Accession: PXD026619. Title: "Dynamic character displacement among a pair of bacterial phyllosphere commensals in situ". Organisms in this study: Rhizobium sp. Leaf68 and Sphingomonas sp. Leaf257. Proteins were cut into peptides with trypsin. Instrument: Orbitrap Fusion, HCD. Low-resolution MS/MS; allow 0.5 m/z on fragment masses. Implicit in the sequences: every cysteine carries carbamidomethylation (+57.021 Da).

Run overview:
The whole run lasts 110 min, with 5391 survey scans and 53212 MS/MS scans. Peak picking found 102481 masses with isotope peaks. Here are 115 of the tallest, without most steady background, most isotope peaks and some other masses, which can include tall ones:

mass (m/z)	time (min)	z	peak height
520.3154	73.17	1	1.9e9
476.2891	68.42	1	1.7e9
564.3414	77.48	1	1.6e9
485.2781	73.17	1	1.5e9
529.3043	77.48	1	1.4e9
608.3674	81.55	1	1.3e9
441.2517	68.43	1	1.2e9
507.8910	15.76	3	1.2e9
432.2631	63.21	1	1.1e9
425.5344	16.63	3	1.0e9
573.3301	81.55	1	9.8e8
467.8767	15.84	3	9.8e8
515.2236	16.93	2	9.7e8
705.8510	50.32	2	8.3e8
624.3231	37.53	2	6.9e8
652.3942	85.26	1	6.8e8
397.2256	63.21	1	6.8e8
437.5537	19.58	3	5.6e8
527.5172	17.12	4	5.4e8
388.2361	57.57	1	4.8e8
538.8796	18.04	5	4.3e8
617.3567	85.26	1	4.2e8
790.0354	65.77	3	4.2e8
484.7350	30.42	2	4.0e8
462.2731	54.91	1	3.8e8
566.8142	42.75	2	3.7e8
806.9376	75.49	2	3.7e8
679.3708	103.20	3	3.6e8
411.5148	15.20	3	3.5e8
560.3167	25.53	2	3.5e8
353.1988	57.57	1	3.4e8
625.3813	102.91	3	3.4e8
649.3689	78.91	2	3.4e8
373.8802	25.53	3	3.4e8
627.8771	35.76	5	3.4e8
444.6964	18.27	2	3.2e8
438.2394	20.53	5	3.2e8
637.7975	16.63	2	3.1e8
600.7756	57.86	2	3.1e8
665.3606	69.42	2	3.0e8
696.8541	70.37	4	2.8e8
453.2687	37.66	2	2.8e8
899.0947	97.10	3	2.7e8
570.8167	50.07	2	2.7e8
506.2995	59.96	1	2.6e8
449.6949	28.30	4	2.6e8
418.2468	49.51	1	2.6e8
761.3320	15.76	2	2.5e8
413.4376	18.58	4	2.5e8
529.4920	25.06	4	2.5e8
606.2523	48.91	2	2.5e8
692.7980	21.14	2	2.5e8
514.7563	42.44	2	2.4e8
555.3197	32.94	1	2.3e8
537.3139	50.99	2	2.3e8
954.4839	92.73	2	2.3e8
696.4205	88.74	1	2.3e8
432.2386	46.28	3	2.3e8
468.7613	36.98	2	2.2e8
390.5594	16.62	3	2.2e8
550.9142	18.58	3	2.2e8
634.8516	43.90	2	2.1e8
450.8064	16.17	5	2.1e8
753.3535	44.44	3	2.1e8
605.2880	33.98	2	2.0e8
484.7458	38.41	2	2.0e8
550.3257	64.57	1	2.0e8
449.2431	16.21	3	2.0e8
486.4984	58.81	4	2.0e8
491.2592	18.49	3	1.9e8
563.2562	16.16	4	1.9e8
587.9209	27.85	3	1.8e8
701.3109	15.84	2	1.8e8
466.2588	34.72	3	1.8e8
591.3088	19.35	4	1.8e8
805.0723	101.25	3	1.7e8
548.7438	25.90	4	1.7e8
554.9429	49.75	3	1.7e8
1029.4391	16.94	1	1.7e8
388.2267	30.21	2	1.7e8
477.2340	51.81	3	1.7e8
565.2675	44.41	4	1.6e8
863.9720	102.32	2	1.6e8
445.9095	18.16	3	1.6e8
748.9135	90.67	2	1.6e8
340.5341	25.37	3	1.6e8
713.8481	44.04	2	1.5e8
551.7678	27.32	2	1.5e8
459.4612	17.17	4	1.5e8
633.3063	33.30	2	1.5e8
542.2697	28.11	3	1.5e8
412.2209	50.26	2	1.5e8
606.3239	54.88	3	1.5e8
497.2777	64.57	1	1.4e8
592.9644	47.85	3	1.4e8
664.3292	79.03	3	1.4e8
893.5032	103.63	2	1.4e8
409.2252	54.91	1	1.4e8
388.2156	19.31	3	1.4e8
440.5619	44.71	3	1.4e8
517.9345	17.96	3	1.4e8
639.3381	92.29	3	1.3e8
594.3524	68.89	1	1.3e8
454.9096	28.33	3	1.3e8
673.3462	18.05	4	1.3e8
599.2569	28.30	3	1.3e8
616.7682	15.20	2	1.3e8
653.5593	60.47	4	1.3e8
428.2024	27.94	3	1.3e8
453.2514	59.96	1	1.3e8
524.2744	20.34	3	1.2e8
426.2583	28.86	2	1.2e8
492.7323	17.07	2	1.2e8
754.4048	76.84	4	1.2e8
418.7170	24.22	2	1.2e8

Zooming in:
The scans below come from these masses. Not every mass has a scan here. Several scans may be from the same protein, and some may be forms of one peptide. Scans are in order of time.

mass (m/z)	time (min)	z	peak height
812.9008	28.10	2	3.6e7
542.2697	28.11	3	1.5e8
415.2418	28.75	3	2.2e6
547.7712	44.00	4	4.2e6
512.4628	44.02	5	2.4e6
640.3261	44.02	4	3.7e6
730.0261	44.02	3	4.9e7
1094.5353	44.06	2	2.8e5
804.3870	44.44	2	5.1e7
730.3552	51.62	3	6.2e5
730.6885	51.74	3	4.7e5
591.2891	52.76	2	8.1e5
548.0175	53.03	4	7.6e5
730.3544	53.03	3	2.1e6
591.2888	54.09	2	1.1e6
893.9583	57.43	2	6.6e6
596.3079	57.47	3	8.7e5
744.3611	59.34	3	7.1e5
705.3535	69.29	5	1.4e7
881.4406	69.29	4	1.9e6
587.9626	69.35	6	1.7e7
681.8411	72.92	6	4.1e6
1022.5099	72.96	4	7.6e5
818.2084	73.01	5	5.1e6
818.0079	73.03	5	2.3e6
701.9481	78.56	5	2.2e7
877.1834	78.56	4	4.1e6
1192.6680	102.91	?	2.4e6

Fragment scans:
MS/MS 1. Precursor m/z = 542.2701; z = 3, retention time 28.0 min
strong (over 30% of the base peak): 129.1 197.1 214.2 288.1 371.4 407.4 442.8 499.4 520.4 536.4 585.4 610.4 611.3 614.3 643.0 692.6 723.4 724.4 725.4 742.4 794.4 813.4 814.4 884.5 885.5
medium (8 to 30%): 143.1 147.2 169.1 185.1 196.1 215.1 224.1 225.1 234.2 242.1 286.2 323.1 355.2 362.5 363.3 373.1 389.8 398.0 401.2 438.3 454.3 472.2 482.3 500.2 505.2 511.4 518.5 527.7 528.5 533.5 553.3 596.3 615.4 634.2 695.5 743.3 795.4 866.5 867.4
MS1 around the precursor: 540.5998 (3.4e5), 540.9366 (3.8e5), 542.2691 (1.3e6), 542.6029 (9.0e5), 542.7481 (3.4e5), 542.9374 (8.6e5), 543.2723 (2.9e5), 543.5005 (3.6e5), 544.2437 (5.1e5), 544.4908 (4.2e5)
Explained peaks: 147.2 [y1] | 234.2 [y2] | 614.3 [y5] | 742.4 [y6] | 813.4 [y7] | 407.4 [y7^2] | 884.5 [y8] | 585.4 [y11^2] | 643.0 [y12^2] | 692.6 [y13^2] | 242.1 [b2] | 129.1 [y1-18] | 482.3 [y4-17] | 596.3 [y5-18] | 867.4 [y8-17] | 438.3 [b4-18] | 553.3 [b5-18] | 610.4 [b6-18] | 362.5 [b7-18^2] | 214.2 [a2] | 371.4 [b7^2 or y3] | 499.4 [y4 or y9^2] | 866.5 [y8-18 or b9-17] | 536.4 [precursor-18^3] | 611.3 [b6-18 isotope] | 615.4 [y5 isotope] | 743.3 [y6 isotope] | 814.4 [y7 isotope] | 885.5 [y8 isotope]
Possible peptides:
- QIVDDGLAAQDQHSK 99%

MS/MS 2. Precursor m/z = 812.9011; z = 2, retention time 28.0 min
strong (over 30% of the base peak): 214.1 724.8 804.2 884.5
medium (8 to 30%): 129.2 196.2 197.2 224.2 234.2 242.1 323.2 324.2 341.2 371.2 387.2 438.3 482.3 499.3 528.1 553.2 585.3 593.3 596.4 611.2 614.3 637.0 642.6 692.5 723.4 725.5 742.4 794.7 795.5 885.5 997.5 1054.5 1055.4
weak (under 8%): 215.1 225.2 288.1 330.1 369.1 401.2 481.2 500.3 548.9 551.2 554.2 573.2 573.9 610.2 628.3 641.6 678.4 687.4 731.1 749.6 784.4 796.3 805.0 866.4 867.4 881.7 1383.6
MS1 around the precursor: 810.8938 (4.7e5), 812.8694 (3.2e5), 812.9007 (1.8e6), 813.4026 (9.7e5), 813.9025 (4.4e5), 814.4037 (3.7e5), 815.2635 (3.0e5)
Same neutral mass as scan 1, in a different charge state and at about the same time. Shared peaks include scan 1's b2, y2, y5, y6, y8, y11^2 and y13^2.
Explained peaks: 234.2 [y2] | 371.2 [y3] | 499.3 [y4] | 614.3 [y5] | 742.4 [y6] | 884.5 [y8] | 997.5 [y9] | 1054.5 [y10] | 528.1 [y10^2] | 585.3 [y11^2] | 1383.6 [y13] | 692.5 [y13^2] | 242.1 [b2] | 341.2 [b3] | 628.3 [b6] | 129.2 [y1-18] | 481.2 [y4-18] | 482.3 [y4-17] | 224.2 [b2-18] | 323.2 [b3-18] | 324.2 [b3-17] | 438.3 [b4-18] | 553.2 [b5-18] | 610.2 [b6-18] | 611.2 [b6-17] | 723.4 [b7-18] | 214.1 [a2] | 784.4 [a8] | 795.5 [b8-17 or y7-18] | 804.2 [precursor-18^2] | 500.3 [y4 isotope] | 885.5 [y8 isotope] | 1055.4 [y10 isotope]
Possible peptides:
- QIVDDGLAAQDQHSK 99%

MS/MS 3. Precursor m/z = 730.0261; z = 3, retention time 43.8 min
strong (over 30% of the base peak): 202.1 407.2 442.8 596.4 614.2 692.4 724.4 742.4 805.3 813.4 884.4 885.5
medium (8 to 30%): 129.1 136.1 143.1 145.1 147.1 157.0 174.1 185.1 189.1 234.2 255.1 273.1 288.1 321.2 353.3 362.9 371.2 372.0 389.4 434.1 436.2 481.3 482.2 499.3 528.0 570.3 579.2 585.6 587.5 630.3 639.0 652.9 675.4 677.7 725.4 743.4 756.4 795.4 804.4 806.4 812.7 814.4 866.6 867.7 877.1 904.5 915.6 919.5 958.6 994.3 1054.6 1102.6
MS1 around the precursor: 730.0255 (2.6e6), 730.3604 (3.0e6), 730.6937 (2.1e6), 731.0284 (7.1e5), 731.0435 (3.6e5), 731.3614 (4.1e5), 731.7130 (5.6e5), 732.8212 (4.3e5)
Against scan 1, the neutral mass is about 563.27 Da heavier. The peaks in common include scan 1's y1, y2, y5, y6, y7, y7^2 and y8. Moved by the same mass: scan 1's b2 to 805.3 (b7 here).
Explained peaks: 147.1 [y1] | 234.2 [y2] | 371.2 [y3] | 499.3 [y4] | 614.2 [y5] | 742.4 [y6] | 813.4 [y7] | 407.2 [y7^2] | 884.4 [y8] | 442.8 [y8^2] | 1054.6 [y10] | 528.0 [y10^2] | 877.1 [y16^2] | 958.6 [y17^2] | 994.3 [y18^2] | 202.1 [b2] | 273.1 [b3] | 436.2 [b4] | 805.3 [b7] | 904.5 [b8] | 596.4 [b11^2] | 652.9 [b12^2] | 129.1 [y1-18] | 481.3 [y4-18] | 795.4 [y7-18] | 185.1 [b2-17] | 255.1 [b3-18] | 675.4 [b6-17] | 587.5 [b11-18^2] | 174.1 [a2] | 692.4 [b6 or y13^2] | 136.1 [imm. Y] | 743.4 [y6 isotope] | 806.4 [b7 isotope] | 814.4 [y7 isotope] | 885.5 [y8 isotope]
Possible peptides:
- NSAYKQIVDDGLAAQDQHSK 99%

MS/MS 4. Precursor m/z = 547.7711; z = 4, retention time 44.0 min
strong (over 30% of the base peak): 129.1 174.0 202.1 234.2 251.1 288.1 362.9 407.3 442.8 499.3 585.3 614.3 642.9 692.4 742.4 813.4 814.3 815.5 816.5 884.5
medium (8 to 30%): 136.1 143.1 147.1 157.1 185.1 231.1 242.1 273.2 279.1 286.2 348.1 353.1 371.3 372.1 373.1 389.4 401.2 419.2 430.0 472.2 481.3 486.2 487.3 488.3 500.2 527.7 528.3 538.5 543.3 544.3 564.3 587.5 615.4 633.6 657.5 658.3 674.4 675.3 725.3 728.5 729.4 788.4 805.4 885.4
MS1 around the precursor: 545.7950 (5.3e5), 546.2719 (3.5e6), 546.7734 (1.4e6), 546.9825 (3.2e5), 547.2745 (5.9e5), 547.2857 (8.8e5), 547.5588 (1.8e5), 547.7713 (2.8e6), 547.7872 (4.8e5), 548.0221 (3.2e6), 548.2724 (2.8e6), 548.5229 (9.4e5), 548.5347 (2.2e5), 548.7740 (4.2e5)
The same neutral mass as scan 3, at another charge and at about the same time. Recurring here: that scan's y3, y4, y5, y6, y7, y7^2, y8 and y8^2.
Explained peaks: 147.1 [y1] | 234.2 [y2] | 371.3 [y3] | 499.3 [y4] | 614.3 [y5] | 742.4 [y6] | 813.4 [y7] | 407.3 [y7^2] | 884.5 [y8] | 442.8 [y8^2] | 642.9 [y12^2] | 202.1 [b2] | 273.2 [b3] | 564.3 [b5] | 805.4 [b7] | 129.1 [y1-18] | 725.3 [y6-17] | 185.1 [b2-17] | 674.4 [b6-18] | 675.3 [b6-17] | 174.0 [a2] | 585.3 [y11^2 or y16^3] | 692.4 [b6 or y13^2] | 136.1 [imm. Y] | 615.4 [y5 isotope] | 814.3 [y7 isotope] | 885.4 [y8 isotope]
Possible peptides:
- NSAYKQIVDDGLAAQDQHSK 99%

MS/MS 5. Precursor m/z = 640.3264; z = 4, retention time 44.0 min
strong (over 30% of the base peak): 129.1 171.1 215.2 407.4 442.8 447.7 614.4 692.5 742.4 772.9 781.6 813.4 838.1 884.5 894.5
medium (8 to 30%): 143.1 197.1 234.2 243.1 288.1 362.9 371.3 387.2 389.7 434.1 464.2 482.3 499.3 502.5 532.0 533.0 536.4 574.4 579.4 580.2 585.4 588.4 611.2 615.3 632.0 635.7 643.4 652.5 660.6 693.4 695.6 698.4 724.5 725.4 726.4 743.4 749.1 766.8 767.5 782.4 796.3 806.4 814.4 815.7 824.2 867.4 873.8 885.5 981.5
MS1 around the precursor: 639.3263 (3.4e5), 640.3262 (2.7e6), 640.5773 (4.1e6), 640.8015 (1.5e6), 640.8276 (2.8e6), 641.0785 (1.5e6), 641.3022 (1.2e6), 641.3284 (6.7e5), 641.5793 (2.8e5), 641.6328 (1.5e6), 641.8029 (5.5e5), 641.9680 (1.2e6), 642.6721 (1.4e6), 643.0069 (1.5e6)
Relative to scan 3, the neutral mass is about 370.22 Da heavier. The peaks in common include that scan's y2, y4, y5, y6, y7, y7^2, y8 and y8^2. Shifted by that mass, divided by the ion's charge: scan 3's b3 to 643.4 (b6 here), b4 to 806.4 (b7 here), b11^2 to 781.6 (b14^2 here), b12^2 to 838.1 (b15^2 here).
Explained peaks: 234.2 [y2] | 499.3 [y4] | 614.4 [y5] | 742.4 [y6] | 813.4 [y7] | 407.4 [y7^2] | 884.5 [y8] | 442.8 [y8^2] | 692.5 [y13^2] | 749.1 [y14^2] | 643.4 [b6] | 806.4 [b7] | 532.0 [b9^2] | 588.4 [b10^2] | 695.6 [b12^2] | 781.6 [b14^2] | 838.1 [b15^2] | 873.8 [b16^2] | 129.1 [y1-18] | 482.3 [y4-17] | 725.4 [y6-17] | 867.4 [y8-17] | 215.2 [a2] | 243.1 [b2 or b4^2] | 371.3 [y3 or b3] | 585.4 [y11^2 or y16^3] | 615.3 [y5 isotope] | 726.4 [y6-17 isotope] | 743.4 [y6 isotope] | 814.4 [y7 isotope] | 885.5 [y8 isotope]
Possible peptides:
- LEKNSAYKQIVDDGLAAQDQHSK 99%

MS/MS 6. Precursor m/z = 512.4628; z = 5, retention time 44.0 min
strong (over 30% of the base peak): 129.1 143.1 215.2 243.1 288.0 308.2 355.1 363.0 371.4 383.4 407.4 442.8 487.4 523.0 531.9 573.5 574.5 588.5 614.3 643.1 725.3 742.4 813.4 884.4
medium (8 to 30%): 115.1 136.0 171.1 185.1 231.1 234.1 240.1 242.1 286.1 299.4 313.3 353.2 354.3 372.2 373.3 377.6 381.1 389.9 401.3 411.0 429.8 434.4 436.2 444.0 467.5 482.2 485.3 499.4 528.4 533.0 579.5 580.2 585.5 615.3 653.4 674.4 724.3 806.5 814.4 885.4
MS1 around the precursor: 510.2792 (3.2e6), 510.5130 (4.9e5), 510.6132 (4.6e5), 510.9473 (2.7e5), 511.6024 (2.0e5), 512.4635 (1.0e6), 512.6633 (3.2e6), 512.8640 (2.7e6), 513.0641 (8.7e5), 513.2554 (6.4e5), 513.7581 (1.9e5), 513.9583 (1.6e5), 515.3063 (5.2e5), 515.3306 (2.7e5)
The same neutral mass as scan 5, at another charge and at about the same time. Shared peaks include that scan's b10^2, y2, y5, y6, y7, y7^2, y8 and y8^2.
Explained peaks: 234.1 [y2] | 614.3 [y5] | 742.4 [y6] | 813.4 [y7] | 407.4 [y7^2] | 884.4 [y8] | 442.8 [y8^2] | 585.5 [y11^2] | 643.1 [y12^2] | 243.1 [b2] | 485.3 [b4] | 806.5 [b7] | 531.9 [b9^2] | 588.5 [b10^2] | 129.1 [y1-18] | 215.2 [a2] | 353.2 [b3-18 or y3-18] | 354.3 [b3-17 or y3-17] | 371.4 [y3 or b3] | 499.4 [y4 or y9^2] | 136.0 [imm. Y] | 615.3 [y5 isotope] | 814.4 [y7 isotope] | 885.4 [y8 isotope]
Possible peptides:
- LEKNSAYKQIVDDGLAAQDQHSK 99%

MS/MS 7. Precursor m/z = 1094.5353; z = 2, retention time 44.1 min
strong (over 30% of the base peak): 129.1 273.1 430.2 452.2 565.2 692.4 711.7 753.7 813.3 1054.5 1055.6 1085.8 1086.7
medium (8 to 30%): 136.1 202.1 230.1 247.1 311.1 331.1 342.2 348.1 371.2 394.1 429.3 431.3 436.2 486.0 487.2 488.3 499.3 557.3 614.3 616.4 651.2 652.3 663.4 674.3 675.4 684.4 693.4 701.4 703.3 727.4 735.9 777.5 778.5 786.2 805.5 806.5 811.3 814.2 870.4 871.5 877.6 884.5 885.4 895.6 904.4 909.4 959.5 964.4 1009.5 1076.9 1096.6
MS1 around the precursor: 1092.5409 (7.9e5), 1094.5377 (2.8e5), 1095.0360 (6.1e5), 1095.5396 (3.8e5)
The same neutral mass as scan 3, at another charge and at about the same time. Shared peaks include scan 3's b7, b8, y3, y4, y5, y7, y8 and y10.
Explained peaks: 371.2 [y3] | 499.3 [y4] | 614.3 [y5] | 813.3 [y7] | 884.5 [y8] | 1054.5 [y10] | 202.1 [b2] | 273.1 [b3] | 436.2 [b4] | 805.5 [b7] | 904.4 [b8] | 129.1 [y1-18] | 674.3 [b6-18] | 777.5 [a7] | 692.4 [b6 or y13^2] | 1085.8 [precursor-18^2] | 136.1 [imm. Y] | 814.2 [y7 isotope] | 1055.6 [y10 isotope]
Possible peptides:
- NSAYKQIVDDGLAAQDQHSK 99%

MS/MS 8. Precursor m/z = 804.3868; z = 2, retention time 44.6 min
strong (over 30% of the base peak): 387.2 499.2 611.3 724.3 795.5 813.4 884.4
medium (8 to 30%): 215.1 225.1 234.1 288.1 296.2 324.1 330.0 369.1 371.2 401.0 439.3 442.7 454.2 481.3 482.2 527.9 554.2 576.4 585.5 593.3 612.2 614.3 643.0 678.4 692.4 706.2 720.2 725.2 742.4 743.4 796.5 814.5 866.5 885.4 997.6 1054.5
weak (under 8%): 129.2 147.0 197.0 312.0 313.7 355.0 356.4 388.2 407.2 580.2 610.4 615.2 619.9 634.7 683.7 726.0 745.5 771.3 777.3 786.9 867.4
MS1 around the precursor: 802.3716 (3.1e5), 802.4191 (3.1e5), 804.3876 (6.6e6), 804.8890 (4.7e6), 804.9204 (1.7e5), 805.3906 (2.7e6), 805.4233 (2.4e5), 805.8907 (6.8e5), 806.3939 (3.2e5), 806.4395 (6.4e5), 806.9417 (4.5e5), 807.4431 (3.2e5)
Relative to scan 2, this peptide measures about 17.03 Da lighter. Shared peaks include that scan's y5, y6, y8, y9, y10, y10^2, y11^2 and y13^2. Moved by the same mass: that scan's b2 to 225.1, b3 to 324.1, b6 to 611.3.
Explained peaks: 147.0 [y1] | 234.1 [y2] | 371.2 [y3] | 499.2 [y4] | 614.3 [y5] | 742.4 [y6] | 813.4 [y7] | 407.2 [y7^2] | 884.4 [y8] | 442.7 [y8^2] | 997.6 [y9] | 1054.5 [y10] | 527.9 [y10^2] | 585.5 [y11^2] | 643.0 [y12^2] | 692.4 [y13^2] | 225.1 [b2] | 324.1 [b3] | 439.3 [b4] | 554.2 [b5] | 611.3 [b6] | 724.3 [b7] | 866.5 [b9] | 129.2 [y1-18] | 481.3 [y4-18] | 482.2 [y4-17] | 593.3 [b6-18] | 777.3 [b8-18] | 197.0 [a2] | 296.2 [a3] | 795.5 [precursor-18^2] | 612.2 [b6 isotope] | 615.2 [y5 isotope] | 725.2 [b7 isotope] | 743.4 [y6 isotope] | 814.5 [y7 isotope] | 885.4 [y8 isotope]
Possible peptides:
- (-17.03)-QIVDDGLAAQDQHSK 99%

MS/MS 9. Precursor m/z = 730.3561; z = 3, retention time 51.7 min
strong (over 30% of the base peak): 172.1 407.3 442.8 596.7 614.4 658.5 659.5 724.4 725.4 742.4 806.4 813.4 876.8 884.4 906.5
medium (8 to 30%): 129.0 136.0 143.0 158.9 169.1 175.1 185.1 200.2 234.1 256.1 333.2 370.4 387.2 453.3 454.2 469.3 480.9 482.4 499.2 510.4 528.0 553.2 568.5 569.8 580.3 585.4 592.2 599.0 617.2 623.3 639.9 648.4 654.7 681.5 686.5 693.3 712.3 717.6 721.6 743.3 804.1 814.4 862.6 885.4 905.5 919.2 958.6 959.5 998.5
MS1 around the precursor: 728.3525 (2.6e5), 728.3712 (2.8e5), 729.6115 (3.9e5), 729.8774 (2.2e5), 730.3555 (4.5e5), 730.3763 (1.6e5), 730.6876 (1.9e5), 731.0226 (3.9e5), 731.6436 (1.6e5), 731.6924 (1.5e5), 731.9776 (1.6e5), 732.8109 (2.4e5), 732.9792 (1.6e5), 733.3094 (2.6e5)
Relative to scan 3, the neutral mass is about 0.99 Da heavier. Shared peaks include that scan's y6, y7, y7^2, y8, y8^2, y10^2, y16^2 and y17^2.
Explained peaks: 234.1 [y2] | 499.2 [y4] | 614.4 [y5] | 742.4 [y6] | 813.4 [y7] | 407.3 [y7^2] | 884.4 [y8] | 442.8 [y8^2] | 528.0 [y10^2] | 585.4 [y11^2] | 876.8 [y16^2] | 958.6 [y17^2] | 693.3 [b6] | 806.4 [b7] | 905.5 [b8] | 453.3 [b8^2] | 568.5 [b10^2] | 596.7 [b11^2] | 185.1 [b2-18] | 256.1 [b3-18] | 175.1 [a2] | 136.0 [imm. Y] | 743.3 [y6 isotope] | 814.4 [y7 isotope] | 885.4 [y8 isotope]
Possible peptides:
- N(+0.98)SAYKQIVDDGLAAQDQHSK 98%

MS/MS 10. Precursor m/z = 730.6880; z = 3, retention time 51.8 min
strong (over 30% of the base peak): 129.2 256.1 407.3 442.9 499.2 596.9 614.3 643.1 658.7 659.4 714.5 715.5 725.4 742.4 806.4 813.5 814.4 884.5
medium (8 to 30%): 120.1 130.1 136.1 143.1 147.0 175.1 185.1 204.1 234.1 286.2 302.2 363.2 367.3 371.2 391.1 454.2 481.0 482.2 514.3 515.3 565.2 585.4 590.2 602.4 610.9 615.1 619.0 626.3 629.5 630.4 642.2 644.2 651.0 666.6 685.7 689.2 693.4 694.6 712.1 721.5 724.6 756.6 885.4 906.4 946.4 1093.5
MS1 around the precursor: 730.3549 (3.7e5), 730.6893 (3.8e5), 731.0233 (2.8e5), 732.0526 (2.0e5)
Explained peaks: 147.0 [y1] | 234.1 [y2] | 371.2 [y3] | 499.2 [y4] | 614.3 [y5] | 742.4 [y6] | 813.5 [y7] | 407.3 [y7^2] | 884.5 [y8] | 442.9 [y8^2] | 643.1 [y12^2] | 565.2 [b5] | 693.4 [b6] | 806.4 [b7] | 596.9 [b11^2] | 689.2 [b13^2] | 129.2 [y1-18] | 185.1 [b2-18] | 256.1 [b3-18] | 715.5 [b14-18^2] | 175.1 [a2] | 585.4 [y11^2 or y16^3] | 136.1 [imm. Y] | 615.1 [y5 isotope] | 814.4 [y7 isotope] | 885.4 [y8 isotope]
Possible peptides:
- N(+0.98)SAYKQIVDDGLAAQDQHSK at M+1 90%

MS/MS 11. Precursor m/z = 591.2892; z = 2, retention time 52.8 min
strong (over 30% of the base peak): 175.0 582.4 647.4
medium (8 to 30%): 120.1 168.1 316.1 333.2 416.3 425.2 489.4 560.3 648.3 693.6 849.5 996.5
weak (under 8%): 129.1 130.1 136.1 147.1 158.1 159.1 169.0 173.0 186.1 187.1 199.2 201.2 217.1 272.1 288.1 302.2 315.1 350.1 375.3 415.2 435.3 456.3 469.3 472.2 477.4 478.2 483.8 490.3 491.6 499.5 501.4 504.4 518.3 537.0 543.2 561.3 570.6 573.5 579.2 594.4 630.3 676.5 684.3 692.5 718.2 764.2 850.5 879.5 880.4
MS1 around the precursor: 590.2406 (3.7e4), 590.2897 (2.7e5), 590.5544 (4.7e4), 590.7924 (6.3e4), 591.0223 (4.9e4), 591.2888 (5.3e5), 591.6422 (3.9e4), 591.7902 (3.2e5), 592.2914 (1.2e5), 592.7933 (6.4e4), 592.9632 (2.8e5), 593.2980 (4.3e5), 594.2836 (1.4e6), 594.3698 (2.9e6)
Explained peaks: 175.0 [y1] | 288.1 [y2] | 375.3 [y3] | 489.4 [y4] | 849.5 [y7] | 425.2 [y7^2] | 996.5 [y8] | 186.1 [b2] | 333.2 [b3] | 416.3 [y7-18^2] | 168.1 [b2-18] | 316.1 [b3-17] | 582.4 [precursor-18^2] | 120.1 [imm. F] | 490.3 [y4 isotope] | 850.5 [y7 isotope]
Possible peptides:
- QGFWSSNSLR 99%

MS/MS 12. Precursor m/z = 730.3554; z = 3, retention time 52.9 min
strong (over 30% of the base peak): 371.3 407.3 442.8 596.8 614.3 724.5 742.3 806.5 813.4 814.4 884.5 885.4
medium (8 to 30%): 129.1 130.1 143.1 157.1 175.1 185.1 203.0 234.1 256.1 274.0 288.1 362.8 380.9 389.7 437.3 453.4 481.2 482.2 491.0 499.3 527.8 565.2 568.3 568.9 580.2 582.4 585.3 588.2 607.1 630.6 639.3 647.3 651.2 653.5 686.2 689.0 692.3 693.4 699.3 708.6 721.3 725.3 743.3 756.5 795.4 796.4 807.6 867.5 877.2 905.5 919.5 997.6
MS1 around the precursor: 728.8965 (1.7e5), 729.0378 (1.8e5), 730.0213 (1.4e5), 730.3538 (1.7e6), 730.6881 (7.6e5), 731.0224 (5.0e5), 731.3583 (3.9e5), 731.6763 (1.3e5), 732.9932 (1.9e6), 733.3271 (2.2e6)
The same precursor as scan 9. The peaks in common include that scan's y5, y6, y7, y7^2, y8, y8^2, y10^2 and y16^2.
Explained peaks: 234.1 [y2] | 371.3 [y3] | 499.3 [y4] | 614.3 [y5] | 742.3 [y6] | 813.4 [y7] | 407.3 [y7^2] | 884.5 [y8] | 442.8 [y8^2] | 997.6 [y9] | 527.8 [y10^2] | 877.2 [y16^2] | 203.0 [b2] | 437.3 [b4] | 565.2 [b5] | 693.4 [b6] | 806.5 [b7] | 905.5 [b8] | 453.4 [b8^2] | 568.3 [b10^2] | 596.8 [b11^2] | 653.5 [b12^2] | 689.0 [b13^2] | 129.1 [y1-18] | 482.2 [y4-17] | 795.4 [y7-18] | 185.1 [b2-18] | 256.1 [b3-18] | 175.1 [a2] | 585.3 [y11^2 or y16^3] | 692.3 [y13^2 or y19^3] | 743.3 [y6 isotope] | 807.6 [b7 isotope] | 814.4 [y7 isotope] | 885.4 [y8 isotope]
Possible peptides:
- N(+0.98)SAYKQIVDDGLAAQDQHSK 99%

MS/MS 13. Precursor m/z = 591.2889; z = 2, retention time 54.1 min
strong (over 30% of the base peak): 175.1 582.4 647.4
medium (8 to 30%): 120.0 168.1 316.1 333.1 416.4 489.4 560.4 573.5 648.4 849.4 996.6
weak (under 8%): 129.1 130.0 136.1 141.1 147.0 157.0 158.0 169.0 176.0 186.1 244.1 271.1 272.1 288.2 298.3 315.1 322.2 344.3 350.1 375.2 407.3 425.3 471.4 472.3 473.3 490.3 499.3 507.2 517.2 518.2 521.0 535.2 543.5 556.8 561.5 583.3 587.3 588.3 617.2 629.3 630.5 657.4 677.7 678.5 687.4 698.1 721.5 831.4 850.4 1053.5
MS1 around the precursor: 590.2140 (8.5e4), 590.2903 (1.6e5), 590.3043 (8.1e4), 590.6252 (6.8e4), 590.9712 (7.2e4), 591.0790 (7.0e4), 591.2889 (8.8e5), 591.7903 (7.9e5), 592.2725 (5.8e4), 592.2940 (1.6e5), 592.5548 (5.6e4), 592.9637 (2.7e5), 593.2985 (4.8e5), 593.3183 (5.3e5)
The same precursor as scan 11. The peaks in common include that scan's b3, y1, y2, y3, y4, y7, y7^2 and y8.
Explained peaks: 175.1 [y1] | 288.2 [y2] | 375.2 [y3] | 489.4 [y4] | 849.4 [y7] | 425.3 [y7^2] | 996.6 [y8] | 1053.5 [y9] | 186.1 [b2] | 333.1 [b3] | 472.3 [y4-17] | 831.4 [y7-18] | 416.4 [y7-18^2] | 168.1 [b2-18] | 315.1 [b3-18] | 316.1 [b3-17] | 588.3 [b5-18] | 582.4 [precursor-18^2] | 120.0 [imm. F] | 490.3 [y4 isotope] | 850.4 [y7 isotope]
Possible peptides:
- QGFWSSNSLR 99%

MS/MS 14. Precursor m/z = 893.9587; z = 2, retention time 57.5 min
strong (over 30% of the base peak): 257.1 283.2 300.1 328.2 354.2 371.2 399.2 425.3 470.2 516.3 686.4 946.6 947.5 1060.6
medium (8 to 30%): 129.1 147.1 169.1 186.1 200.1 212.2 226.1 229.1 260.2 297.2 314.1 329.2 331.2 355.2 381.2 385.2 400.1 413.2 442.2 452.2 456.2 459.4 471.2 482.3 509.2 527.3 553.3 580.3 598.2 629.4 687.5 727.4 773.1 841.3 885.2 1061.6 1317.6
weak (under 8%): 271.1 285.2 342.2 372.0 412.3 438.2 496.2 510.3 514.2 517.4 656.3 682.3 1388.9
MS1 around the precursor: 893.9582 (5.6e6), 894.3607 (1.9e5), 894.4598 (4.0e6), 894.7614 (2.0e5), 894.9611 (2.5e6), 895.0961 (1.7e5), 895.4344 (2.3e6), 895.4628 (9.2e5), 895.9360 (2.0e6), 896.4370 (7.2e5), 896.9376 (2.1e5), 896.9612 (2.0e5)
Explained peaks: 147.1 [y1] | 260.2 [y2] | 331.2 [y3] | 459.4 [y4] | 516.3 [y5] | 629.4 [y6] | 686.4 [y7] | 946.6 [y9] | 1060.6 [y10] | 1317.6 [y13] | 200.1 [b3] | 257.1 [b4] | 328.2 [b5] | 399.2 [b6] | 470.2 [b7] | 527.3 [b8] | 598.2 [b9] | 727.4 [b10] | 841.3 [b11] | 129.1 [y1-18] | 381.2 [b6-18] | 452.2 [b7-18] | 509.2 [b8-18] | 580.3 [b9-18] | 229.1 [a4] | 300.1 [a5] | 371.2 [a6] | 442.2 [a7 or y4-17] | 885.2 [precursor-18^2] | 400.1 [b6 isotope] | 471.2 [b7 isotope] | 510.3 [b8-18 isotope] | 517.4 [y5 isotope] | 687.5 [y7 isotope] | 947.5 [y9 isotope] | 1061.6 [y10 isotope]
Possible peptides:
- AAGGAAAGAENPYGLGQALK 99%

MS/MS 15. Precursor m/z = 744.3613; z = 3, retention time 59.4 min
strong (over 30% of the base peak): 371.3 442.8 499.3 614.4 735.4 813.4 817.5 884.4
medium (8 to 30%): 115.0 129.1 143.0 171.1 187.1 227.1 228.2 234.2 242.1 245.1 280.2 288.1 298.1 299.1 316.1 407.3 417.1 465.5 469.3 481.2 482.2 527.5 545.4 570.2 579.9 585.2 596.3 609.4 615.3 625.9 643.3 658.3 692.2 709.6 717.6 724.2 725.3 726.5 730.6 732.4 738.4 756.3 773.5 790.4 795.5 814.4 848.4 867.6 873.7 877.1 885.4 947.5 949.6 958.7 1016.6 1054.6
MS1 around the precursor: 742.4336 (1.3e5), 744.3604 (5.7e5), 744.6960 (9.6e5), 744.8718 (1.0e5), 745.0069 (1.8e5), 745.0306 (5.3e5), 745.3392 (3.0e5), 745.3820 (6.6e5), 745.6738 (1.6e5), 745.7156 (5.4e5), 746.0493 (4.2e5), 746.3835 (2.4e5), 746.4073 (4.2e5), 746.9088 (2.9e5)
Compared with scan 3, this peptide measures about 43.01 Da heavier. The peaks in common include that scan's y5, y7, y7^2, y8, y8^2, y10, y16^2 and y17^2. Shifted by that mass: that scan's b2 to 245.1, b3 to 316.1, b7 to 848.4, b8 to 947.5.
Explained peaks: 234.2 [y2] | 371.3 [y3] | 499.3 [y4] | 614.4 [y5] | 813.4 [y7] | 407.3 [y7^2] | 884.4 [y8] | 442.8 [y8^2] | 1054.6 [y10] | 877.1 [y16^2] | 958.7 [y17^2] | 245.1 [b2] | 316.1 [b3] | 735.4 [b6] | 848.4 [b7] | 947.5 [b8] | 596.3 [y5-18] | 227.1 [b2-18] | 298.1 [b3-18] | 288.1 [a3] | 585.2 [y11^2 or y16^3] | 738.4 [precursor-18^3] | 615.3 [y5 isotope] | 814.4 [y7 isotope] | 885.4 [y8 isotope]
Possible peptides:
- (+43.01)-NSAYKQIVDDGLAAQDQHSK 85%
- anything else 15%

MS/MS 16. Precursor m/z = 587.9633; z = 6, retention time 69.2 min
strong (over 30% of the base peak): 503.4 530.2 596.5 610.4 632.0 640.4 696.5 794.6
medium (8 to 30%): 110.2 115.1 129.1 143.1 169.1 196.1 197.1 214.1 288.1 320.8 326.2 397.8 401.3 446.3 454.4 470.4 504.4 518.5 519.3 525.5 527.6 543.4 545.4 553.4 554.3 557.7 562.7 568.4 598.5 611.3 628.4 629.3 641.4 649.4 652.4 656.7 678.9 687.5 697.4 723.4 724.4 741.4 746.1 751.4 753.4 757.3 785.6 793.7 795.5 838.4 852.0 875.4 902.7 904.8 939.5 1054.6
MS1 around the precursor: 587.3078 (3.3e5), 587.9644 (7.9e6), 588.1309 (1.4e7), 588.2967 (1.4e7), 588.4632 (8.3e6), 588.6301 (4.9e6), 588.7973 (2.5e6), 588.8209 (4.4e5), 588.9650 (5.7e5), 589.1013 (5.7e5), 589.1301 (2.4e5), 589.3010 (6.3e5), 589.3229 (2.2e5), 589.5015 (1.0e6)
Explained peaks: 446.3 [y4] | 503.4 [y5] | 640.4 [y6] | 320.8 [y6^2] | 753.4 [y7] | 939.5 [y8] | 470.4 [y8^2] | 1054.6 [y9] | 596.5 [y10^2] | 632.0 [y11^2] | 746.1 [y13^2] | 757.3 [y20^3] | 838.4 [y22^3] | 904.8 [y24^3] | 628.4 [b6] | 741.4 [b7] | 553.4 [b5-18] | 610.4 [b6-18] | 723.4 [b7-18] | 214.1 [a2] | 696.5 [b13^2 or y12^2] | 794.6 [y14^2 or b8-18] | 110.2 [imm. H] | 504.4 [y5 isotope] | 629.3 [b6 isotope] | 641.4 [y6 isotope] | 724.4 [b7-18 isotope]
Possible peptides:
- QIVDDGLAAQDQHSKLTDPVEAHDWLHGSLAR 99%

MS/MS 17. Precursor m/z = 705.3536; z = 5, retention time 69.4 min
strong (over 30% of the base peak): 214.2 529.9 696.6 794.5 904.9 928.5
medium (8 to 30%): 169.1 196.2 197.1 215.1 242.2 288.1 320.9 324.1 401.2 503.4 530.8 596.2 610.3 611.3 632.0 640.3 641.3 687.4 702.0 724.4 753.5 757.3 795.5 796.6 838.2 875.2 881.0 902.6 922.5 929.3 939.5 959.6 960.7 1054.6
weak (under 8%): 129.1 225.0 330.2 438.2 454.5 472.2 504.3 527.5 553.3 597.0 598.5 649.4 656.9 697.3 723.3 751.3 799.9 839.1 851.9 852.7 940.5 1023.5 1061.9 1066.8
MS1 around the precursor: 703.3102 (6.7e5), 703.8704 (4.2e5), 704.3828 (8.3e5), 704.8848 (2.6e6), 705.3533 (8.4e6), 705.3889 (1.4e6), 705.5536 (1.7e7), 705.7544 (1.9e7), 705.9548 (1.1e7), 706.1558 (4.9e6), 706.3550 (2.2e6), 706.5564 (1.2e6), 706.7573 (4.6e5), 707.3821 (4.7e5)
Same neutral mass as scan 16, in a different charge state and at about the same time. The peaks in common include scan 16's y6^2, y7, y8, y9, y11^2, y20^3, y22^3 and y24^3.
Explained peaks: 503.4 [y5] | 640.3 [y6] | 320.9 [y6^2] | 753.5 [y7] | 939.5 [y8] | 1054.6 [y9] | 632.0 [y11^2] | 757.3 [y20^3] | 838.2 [y22^3] | 881.0 [y23^3] | 904.9 [y24^3] | 928.5 [y25^3] | 242.2 [b2] | 438.2 [b4-18] | 553.3 [b5-18] | 610.3 [b6-18] | 611.3 [b6-17] | 724.4 [b7-17] | 214.2 [a2] | 696.6 [b13^2 or y12^2] | 794.5 [y14^2 or b8-18] | 702.0 [precursor-18^5] | 504.3 [y5 isotope] | 641.3 [y6 isotope] | 940.5 [y8 isotope]
Possible peptides:
- QIVDDGLAAQDQHSKLTDPVEAHDWLHGSLAR 99%

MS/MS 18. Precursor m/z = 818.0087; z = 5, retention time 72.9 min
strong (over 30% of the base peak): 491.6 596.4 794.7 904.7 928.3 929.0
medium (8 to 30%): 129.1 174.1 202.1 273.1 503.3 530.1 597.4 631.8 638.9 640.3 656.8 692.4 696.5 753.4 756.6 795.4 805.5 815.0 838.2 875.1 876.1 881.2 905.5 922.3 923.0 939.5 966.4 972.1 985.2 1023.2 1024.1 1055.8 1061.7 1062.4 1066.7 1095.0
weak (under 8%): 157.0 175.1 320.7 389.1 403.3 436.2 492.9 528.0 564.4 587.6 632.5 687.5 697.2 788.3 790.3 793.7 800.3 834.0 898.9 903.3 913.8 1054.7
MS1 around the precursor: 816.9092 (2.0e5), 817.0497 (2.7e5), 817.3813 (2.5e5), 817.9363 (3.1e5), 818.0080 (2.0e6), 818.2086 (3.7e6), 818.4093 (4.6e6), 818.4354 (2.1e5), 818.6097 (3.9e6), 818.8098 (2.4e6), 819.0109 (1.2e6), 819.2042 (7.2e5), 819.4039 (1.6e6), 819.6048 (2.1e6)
Compared with scan 16, this peptide measures about 563.27 Da heavier. Shared peaks include scan 16's y5, y6, y6^2, y7, y8, y9, y11^2 and y22^3.
Explained peaks: 503.3 [y5] | 640.3 [y6] | 320.7 [y6^2] | 753.4 [y7] | 939.5 [y8] | 1054.7 [y9] | 528.0 [y9^2] | 631.8 [y11^2] | 696.5 [y12^2] | 794.7 [y14^2] | 1023.2 [y18^2] | 1066.7 [y19^2] | 838.2 [y22^3] | 881.2 [y23^3] | 928.3 [y25^3] | 985.2 [y27^3] | 1061.7 [y29^3] | 202.1 [b2] | 273.1 [b3] | 436.2 [b4] | 564.4 [b5] | 692.4 [b6] | 805.5 [b7] | 403.3 [b7^2] | 834.0 [b23^3] | 174.1 [a2] | 596.4 [b11^2 or y10^2] | 904.7 [y24^3 or b8]
Possible peptides:
- NSAYKQIVDDGLAAQDQHSKLTDPVEAHDWLHGSLAR 99%

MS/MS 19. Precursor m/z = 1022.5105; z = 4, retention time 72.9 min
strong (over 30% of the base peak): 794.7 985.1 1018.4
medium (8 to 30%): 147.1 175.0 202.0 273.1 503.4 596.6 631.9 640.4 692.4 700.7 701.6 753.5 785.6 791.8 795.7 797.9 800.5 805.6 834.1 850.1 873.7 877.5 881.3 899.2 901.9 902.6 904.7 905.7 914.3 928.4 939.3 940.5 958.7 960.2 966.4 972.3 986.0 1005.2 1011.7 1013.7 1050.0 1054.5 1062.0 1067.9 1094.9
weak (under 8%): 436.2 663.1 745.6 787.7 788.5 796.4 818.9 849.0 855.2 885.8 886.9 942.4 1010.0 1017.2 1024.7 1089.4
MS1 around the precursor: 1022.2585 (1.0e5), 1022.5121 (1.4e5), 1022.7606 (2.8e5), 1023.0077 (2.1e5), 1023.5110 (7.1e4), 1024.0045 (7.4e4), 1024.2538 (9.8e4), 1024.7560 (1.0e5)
Explained peaks: 175.0 [y1] | 503.4 [y5] | 640.4 [y6] | 753.5 [y7] | 1054.5 [y9] | 631.9 [y11^2] | 794.7 [y14^2] | 902.6 [y16^2] | 928.4 [y25^3] | 985.1 [y27^3] | 1094.9 [y30^3] | 202.0 [b2] | 273.1 [b3] | 436.2 [b4] | 692.4 [b6] | 805.6 [b7] | 834.1 [b23^3] | 596.6 [y10^2 or b11^2]
Possible peptides:
- NSAYKQIVDDGLAAQDQHSKLTDPVEAHDWLHGSLAR at M+1 98%

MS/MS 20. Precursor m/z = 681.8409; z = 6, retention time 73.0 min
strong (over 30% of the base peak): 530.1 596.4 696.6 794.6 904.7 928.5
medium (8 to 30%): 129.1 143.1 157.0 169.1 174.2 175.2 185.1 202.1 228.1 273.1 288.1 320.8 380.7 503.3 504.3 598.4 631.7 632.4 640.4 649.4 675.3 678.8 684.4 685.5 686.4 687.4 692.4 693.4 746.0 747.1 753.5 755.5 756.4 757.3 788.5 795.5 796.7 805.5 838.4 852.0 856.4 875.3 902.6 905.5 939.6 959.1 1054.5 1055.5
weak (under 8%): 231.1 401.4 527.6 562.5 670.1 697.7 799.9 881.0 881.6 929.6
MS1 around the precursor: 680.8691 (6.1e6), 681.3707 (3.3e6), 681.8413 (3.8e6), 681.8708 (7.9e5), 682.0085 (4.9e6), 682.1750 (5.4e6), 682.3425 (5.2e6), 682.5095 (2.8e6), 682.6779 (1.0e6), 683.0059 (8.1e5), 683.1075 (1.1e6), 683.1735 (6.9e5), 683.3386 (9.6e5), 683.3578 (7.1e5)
Same neutral mass as scan 18, in a different charge state and at about the same time. Shared peaks include that scan's y7, y8, y9, y12^2, y14^2, y22^3, y23^3 and y25^3.
Explained peaks: 175.2 [y1] | 503.3 [y5] | 640.4 [y6] | 320.8 [y6^2] | 753.5 [y7] | 939.6 [y8] | 1054.5 [y9] | 696.6 [y12^2] | 746.0 [y13^2] | 794.6 [y14^2] | 852.0 [y15^2] | 902.6 [y16^2] | 959.1 [y17^2] | 799.9 [y21^3] | 838.4 [y22^3] | 881.0 [y23^3] | 928.5 [y25^3] | 202.1 [b2] | 273.1 [b3] | 692.4 [b6] | 805.5 [b7] | 228.1 [y2-18] | 185.1 [b2-17] | 174.2 [a2] | 596.4 [b11^2 or y10^2] | 904.7 [y24^3 or b8] | 504.3 [y5 isotope] | 693.4 [b6 isotope] | 1055.5 [y9 isotope]
Possible peptides:
- NSAYKQIVDDGLAAQDQHSKLTDPVEAHDWLHGSLAR 99%

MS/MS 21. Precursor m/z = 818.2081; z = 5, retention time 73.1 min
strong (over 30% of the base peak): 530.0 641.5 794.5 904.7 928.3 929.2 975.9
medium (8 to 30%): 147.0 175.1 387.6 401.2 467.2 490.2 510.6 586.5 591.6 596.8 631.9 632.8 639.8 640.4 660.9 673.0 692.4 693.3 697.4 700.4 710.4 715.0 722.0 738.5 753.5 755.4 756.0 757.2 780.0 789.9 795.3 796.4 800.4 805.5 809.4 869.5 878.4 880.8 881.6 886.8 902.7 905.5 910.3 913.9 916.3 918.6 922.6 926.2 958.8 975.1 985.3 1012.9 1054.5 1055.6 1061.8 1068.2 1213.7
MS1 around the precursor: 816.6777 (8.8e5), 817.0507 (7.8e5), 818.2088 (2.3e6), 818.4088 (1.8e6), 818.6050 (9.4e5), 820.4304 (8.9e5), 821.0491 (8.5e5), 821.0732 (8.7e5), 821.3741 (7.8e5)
Explained peaks: 175.1 [y1] | 640.4 [y6] | 753.5 [y7] | 1054.5 [y9] | 631.9 [y11^2] | 794.5 [y14^2] | 902.7 [y16^2] | 928.3 [y25^3] | 1061.8 [y29^3] | 692.4 [b6] | 805.5 [b7] | 510.6 [b9^2] | 904.7 [y24^3 or b8]
Possible peptides:
- NSAYKQIVDDGLAAQDQHSKLTDPVEAHDWLHGSLAR at M+1 85%
- anything else 15%

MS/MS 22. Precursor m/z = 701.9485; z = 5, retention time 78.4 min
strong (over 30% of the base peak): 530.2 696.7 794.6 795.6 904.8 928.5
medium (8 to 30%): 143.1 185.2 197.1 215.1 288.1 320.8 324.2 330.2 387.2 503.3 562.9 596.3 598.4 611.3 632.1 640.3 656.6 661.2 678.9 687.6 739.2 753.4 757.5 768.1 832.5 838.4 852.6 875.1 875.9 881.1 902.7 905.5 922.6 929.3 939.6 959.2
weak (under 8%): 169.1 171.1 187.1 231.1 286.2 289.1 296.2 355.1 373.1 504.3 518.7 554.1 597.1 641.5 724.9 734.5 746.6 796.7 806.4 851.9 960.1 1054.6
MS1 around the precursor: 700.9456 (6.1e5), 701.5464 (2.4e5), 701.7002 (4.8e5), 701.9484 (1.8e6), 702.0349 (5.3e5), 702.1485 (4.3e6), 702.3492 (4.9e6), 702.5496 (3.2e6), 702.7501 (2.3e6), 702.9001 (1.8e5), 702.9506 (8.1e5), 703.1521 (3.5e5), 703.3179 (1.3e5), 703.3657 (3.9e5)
Relative to scan 17, the neutral mass is about 17.03 Da lighter. Shared peaks include scan 17's y6^2, y7, y8, y9, y11^2, y23^3, y24^3 and y25^3.
Explained peaks: 503.3 [y5] | 640.3 [y6] | 320.8 [y6^2] | 753.4 [y7] | 939.6 [y8] | 1054.6 [y9] | 632.1 [y11^2] | 696.7 [y12^2] | 794.6 [y14^2] | 959.2 [y17^2] | 881.1 [y23^3] | 904.8 [y24^3] | 928.5 [y25^3] | 324.2 [b3] | 611.3 [b6] | 197.1 [a2] | 296.2 [a3] | 838.4 [a9 or y22^3] | 902.7 [y16^2 or b17^2] | 504.3 [y5 isotope] | 641.5 [y6 isotope]
Possible peptides:
- (-17.03)-QIVDDGLAAQDQHSKLTDPVEAHDWLHGSLAR 99%

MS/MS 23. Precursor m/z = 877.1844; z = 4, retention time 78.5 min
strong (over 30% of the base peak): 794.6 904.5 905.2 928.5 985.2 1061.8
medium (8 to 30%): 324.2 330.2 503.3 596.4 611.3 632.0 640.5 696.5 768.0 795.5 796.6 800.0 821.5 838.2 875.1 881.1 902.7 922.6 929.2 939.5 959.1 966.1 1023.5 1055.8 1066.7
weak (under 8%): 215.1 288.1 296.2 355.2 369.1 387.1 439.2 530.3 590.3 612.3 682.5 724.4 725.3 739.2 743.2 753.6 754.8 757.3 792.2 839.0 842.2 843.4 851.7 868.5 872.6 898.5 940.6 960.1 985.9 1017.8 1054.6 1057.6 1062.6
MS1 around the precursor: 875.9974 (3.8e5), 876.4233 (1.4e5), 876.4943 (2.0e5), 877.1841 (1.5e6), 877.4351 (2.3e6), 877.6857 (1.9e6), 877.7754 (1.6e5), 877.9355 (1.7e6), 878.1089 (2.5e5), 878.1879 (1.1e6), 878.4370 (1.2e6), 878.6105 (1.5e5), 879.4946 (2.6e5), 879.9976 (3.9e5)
The same neutral mass as scan 22, at another charge and at about the same time. Recurring here: scan 22's y9, y11^2, y12^2, y14^2, y17^2, y23^3, y24^3 and y25^3.
Explained peaks: 503.3 [y5] | 640.5 [y6] | 753.6 [y7] | 939.5 [y8] | 1054.6 [y9] | 632.0 [y11^2] | 696.5 [y12^2] | 794.6 [y14^2] | 959.1 [y17^2] | 1066.7 [y19^2] | 800.0 [y21^3] | 838.2 [y22^3] | 881.1 [y23^3] | 904.5 [y24^3] | 928.5 [y25^3] | 966.1 [y26^3] | 985.2 [y27^3] | 1061.8 [y29^3] | 324.2 [b3] | 439.2 [b4] | 611.3 [b6] | 724.4 [b7] | 296.2 [a3] | 902.7 [y16^2 or b17^2] | 1023.5 [y28^3 or y18^2] | 612.3 [b6 isotope] | 940.6 [y8 isotope]
Possible peptides:
- (-17.03)-QIVDDGLAAQDQHSKLTDPVEAHDWLHGSLAR 99%

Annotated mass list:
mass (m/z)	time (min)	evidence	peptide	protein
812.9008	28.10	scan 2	QIVDDGLAAQDQHSK	Biopolymer transport protein ExbB (A0ABU5LQ24)
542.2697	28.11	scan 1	QIVDDGLAAQDQHSK	Biopolymer transport protein ExbB (A0ABU5LQ24)
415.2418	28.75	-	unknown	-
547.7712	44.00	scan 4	NSAYKQIVDDGLAAQDQHSK	Biopolymer transport protein ExbB (A0ABU5LQ24)
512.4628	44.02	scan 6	LEKNSAYKQIVDDGLAAQDQHSK	Biopolymer transport protein ExbB (A0ABU5LQ24)
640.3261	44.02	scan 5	LEKNSAYKQIVDDGLAAQDQHSK	Biopolymer transport protein ExbB (A0ABU5LQ24)
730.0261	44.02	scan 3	NSAYKQIVDDGLAAQDQHSK	Biopolymer transport protein ExbB (A0ABU5LQ24)
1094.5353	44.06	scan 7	NSAYKQIVDDGLAAQDQHSK	Biopolymer transport protein ExbB (A0ABU5LQ24)
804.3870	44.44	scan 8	(-17.03)-QIVDDGLAAQDQHSK	Biopolymer transport protein ExbB (A0ABU5LQ24)
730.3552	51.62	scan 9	N(+0.98)SAYKQIVDDGLAAQDQHSK	Biopolymer transport protein ExbB (A0ABU5LQ24)
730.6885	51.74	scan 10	N(+0.98)SAYKQIVDDGLAAQDQHSK at M+1	Biopolymer transport protein ExbB (A0ABU5LQ24)
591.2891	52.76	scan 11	QGFWSSNSLR	Biopolymer transport protein ExbB (A0ABU5LQ24)
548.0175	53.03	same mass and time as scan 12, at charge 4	N(+0.98)SAYKQIVDDGLAAQDQHSK	Biopolymer transport protein ExbB (A0ABU5LQ24)
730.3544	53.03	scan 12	N(+0.98)SAYKQIVDDGLAAQDQHSK	Biopolymer transport protein ExbB (A0ABU5LQ24)
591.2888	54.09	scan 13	QGFWSSNSLR	Biopolymer transport protein ExbB (A0ABU5LQ24)
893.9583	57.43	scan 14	AAGGAAAGAENPYGLGQALK	Biopolymer transport protein ExbB (A0ABU5LQ24)
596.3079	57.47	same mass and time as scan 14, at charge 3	AAGGAAAGAENPYGLGQALK	Biopolymer transport protein ExbB (A0ABU5LQ24)
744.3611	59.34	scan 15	(+43.01)-NSAYKQIVDDGLAAQDQHSK	Biopolymer transport protein ExbB (A0ABU5LQ24)
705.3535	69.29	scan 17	QIVDDGLAAQDQHSKLTDPVEAHDWLHGSLAR	Biopolymer transport protein ExbB (A0ABU5LQ24)
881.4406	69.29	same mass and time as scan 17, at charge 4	QIVDDGLAAQDQHSKLTDPVEAHDWLHGSLAR	Biopolymer transport protein ExbB (A0ABU5LQ24)
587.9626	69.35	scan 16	QIVDDGLAAQDQHSKLTDPVEAHDWLHGSLAR	Biopolymer transport protein ExbB (A0ABU5LQ24)
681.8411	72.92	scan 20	NSAYKQIVDDGLAAQDQHSKLTDPVEAHDWLHGSLAR	Biopolymer transport protein ExbB (A0ABU5LQ24)
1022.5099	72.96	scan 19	NSAYKQIVDDGLAAQDQHSKLTDPVEAHDWLHGSLAR at M+1	Biopolymer transport protein ExbB (A0ABU5LQ24)
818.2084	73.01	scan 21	NSAYKQIVDDGLAAQDQHSKLTDPVEAHDWLHGSLAR at M+1	Biopolymer transport protein ExbB (A0ABU5LQ24)
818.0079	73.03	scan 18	NSAYKQIVDDGLAAQDQHSKLTDPVEAHDWLHGSLAR	Biopolymer transport protein ExbB (A0ABU5LQ24)
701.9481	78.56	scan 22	(-17.03)-QIVDDGLAAQDQHSKLTDPVEAHDWLHGSLAR	Biopolymer transport protein ExbB (A0ABU5LQ24)
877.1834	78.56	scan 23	(-17.03)-QIVDDGLAAQDQHSKLTDPVEAHDWLHGSLAR	Biopolymer transport protein ExbB (A0ABU5LQ24)
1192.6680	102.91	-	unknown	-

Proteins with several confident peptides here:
- Scans 1, 2, 3, 4, 5, 6, 7, 8, 9, 10, 11, 12, 13, 14, 15, 16, 17, 18, 19, 20, 21, 22 and 23: 7 peptides of Biopolymer transport protein ExbB (N4G62_08375, A0ABU5LQ24, Sphingomonas sanguinis). These scans cover residues 7-26, 69-78 and 84-123 of its 264 residues.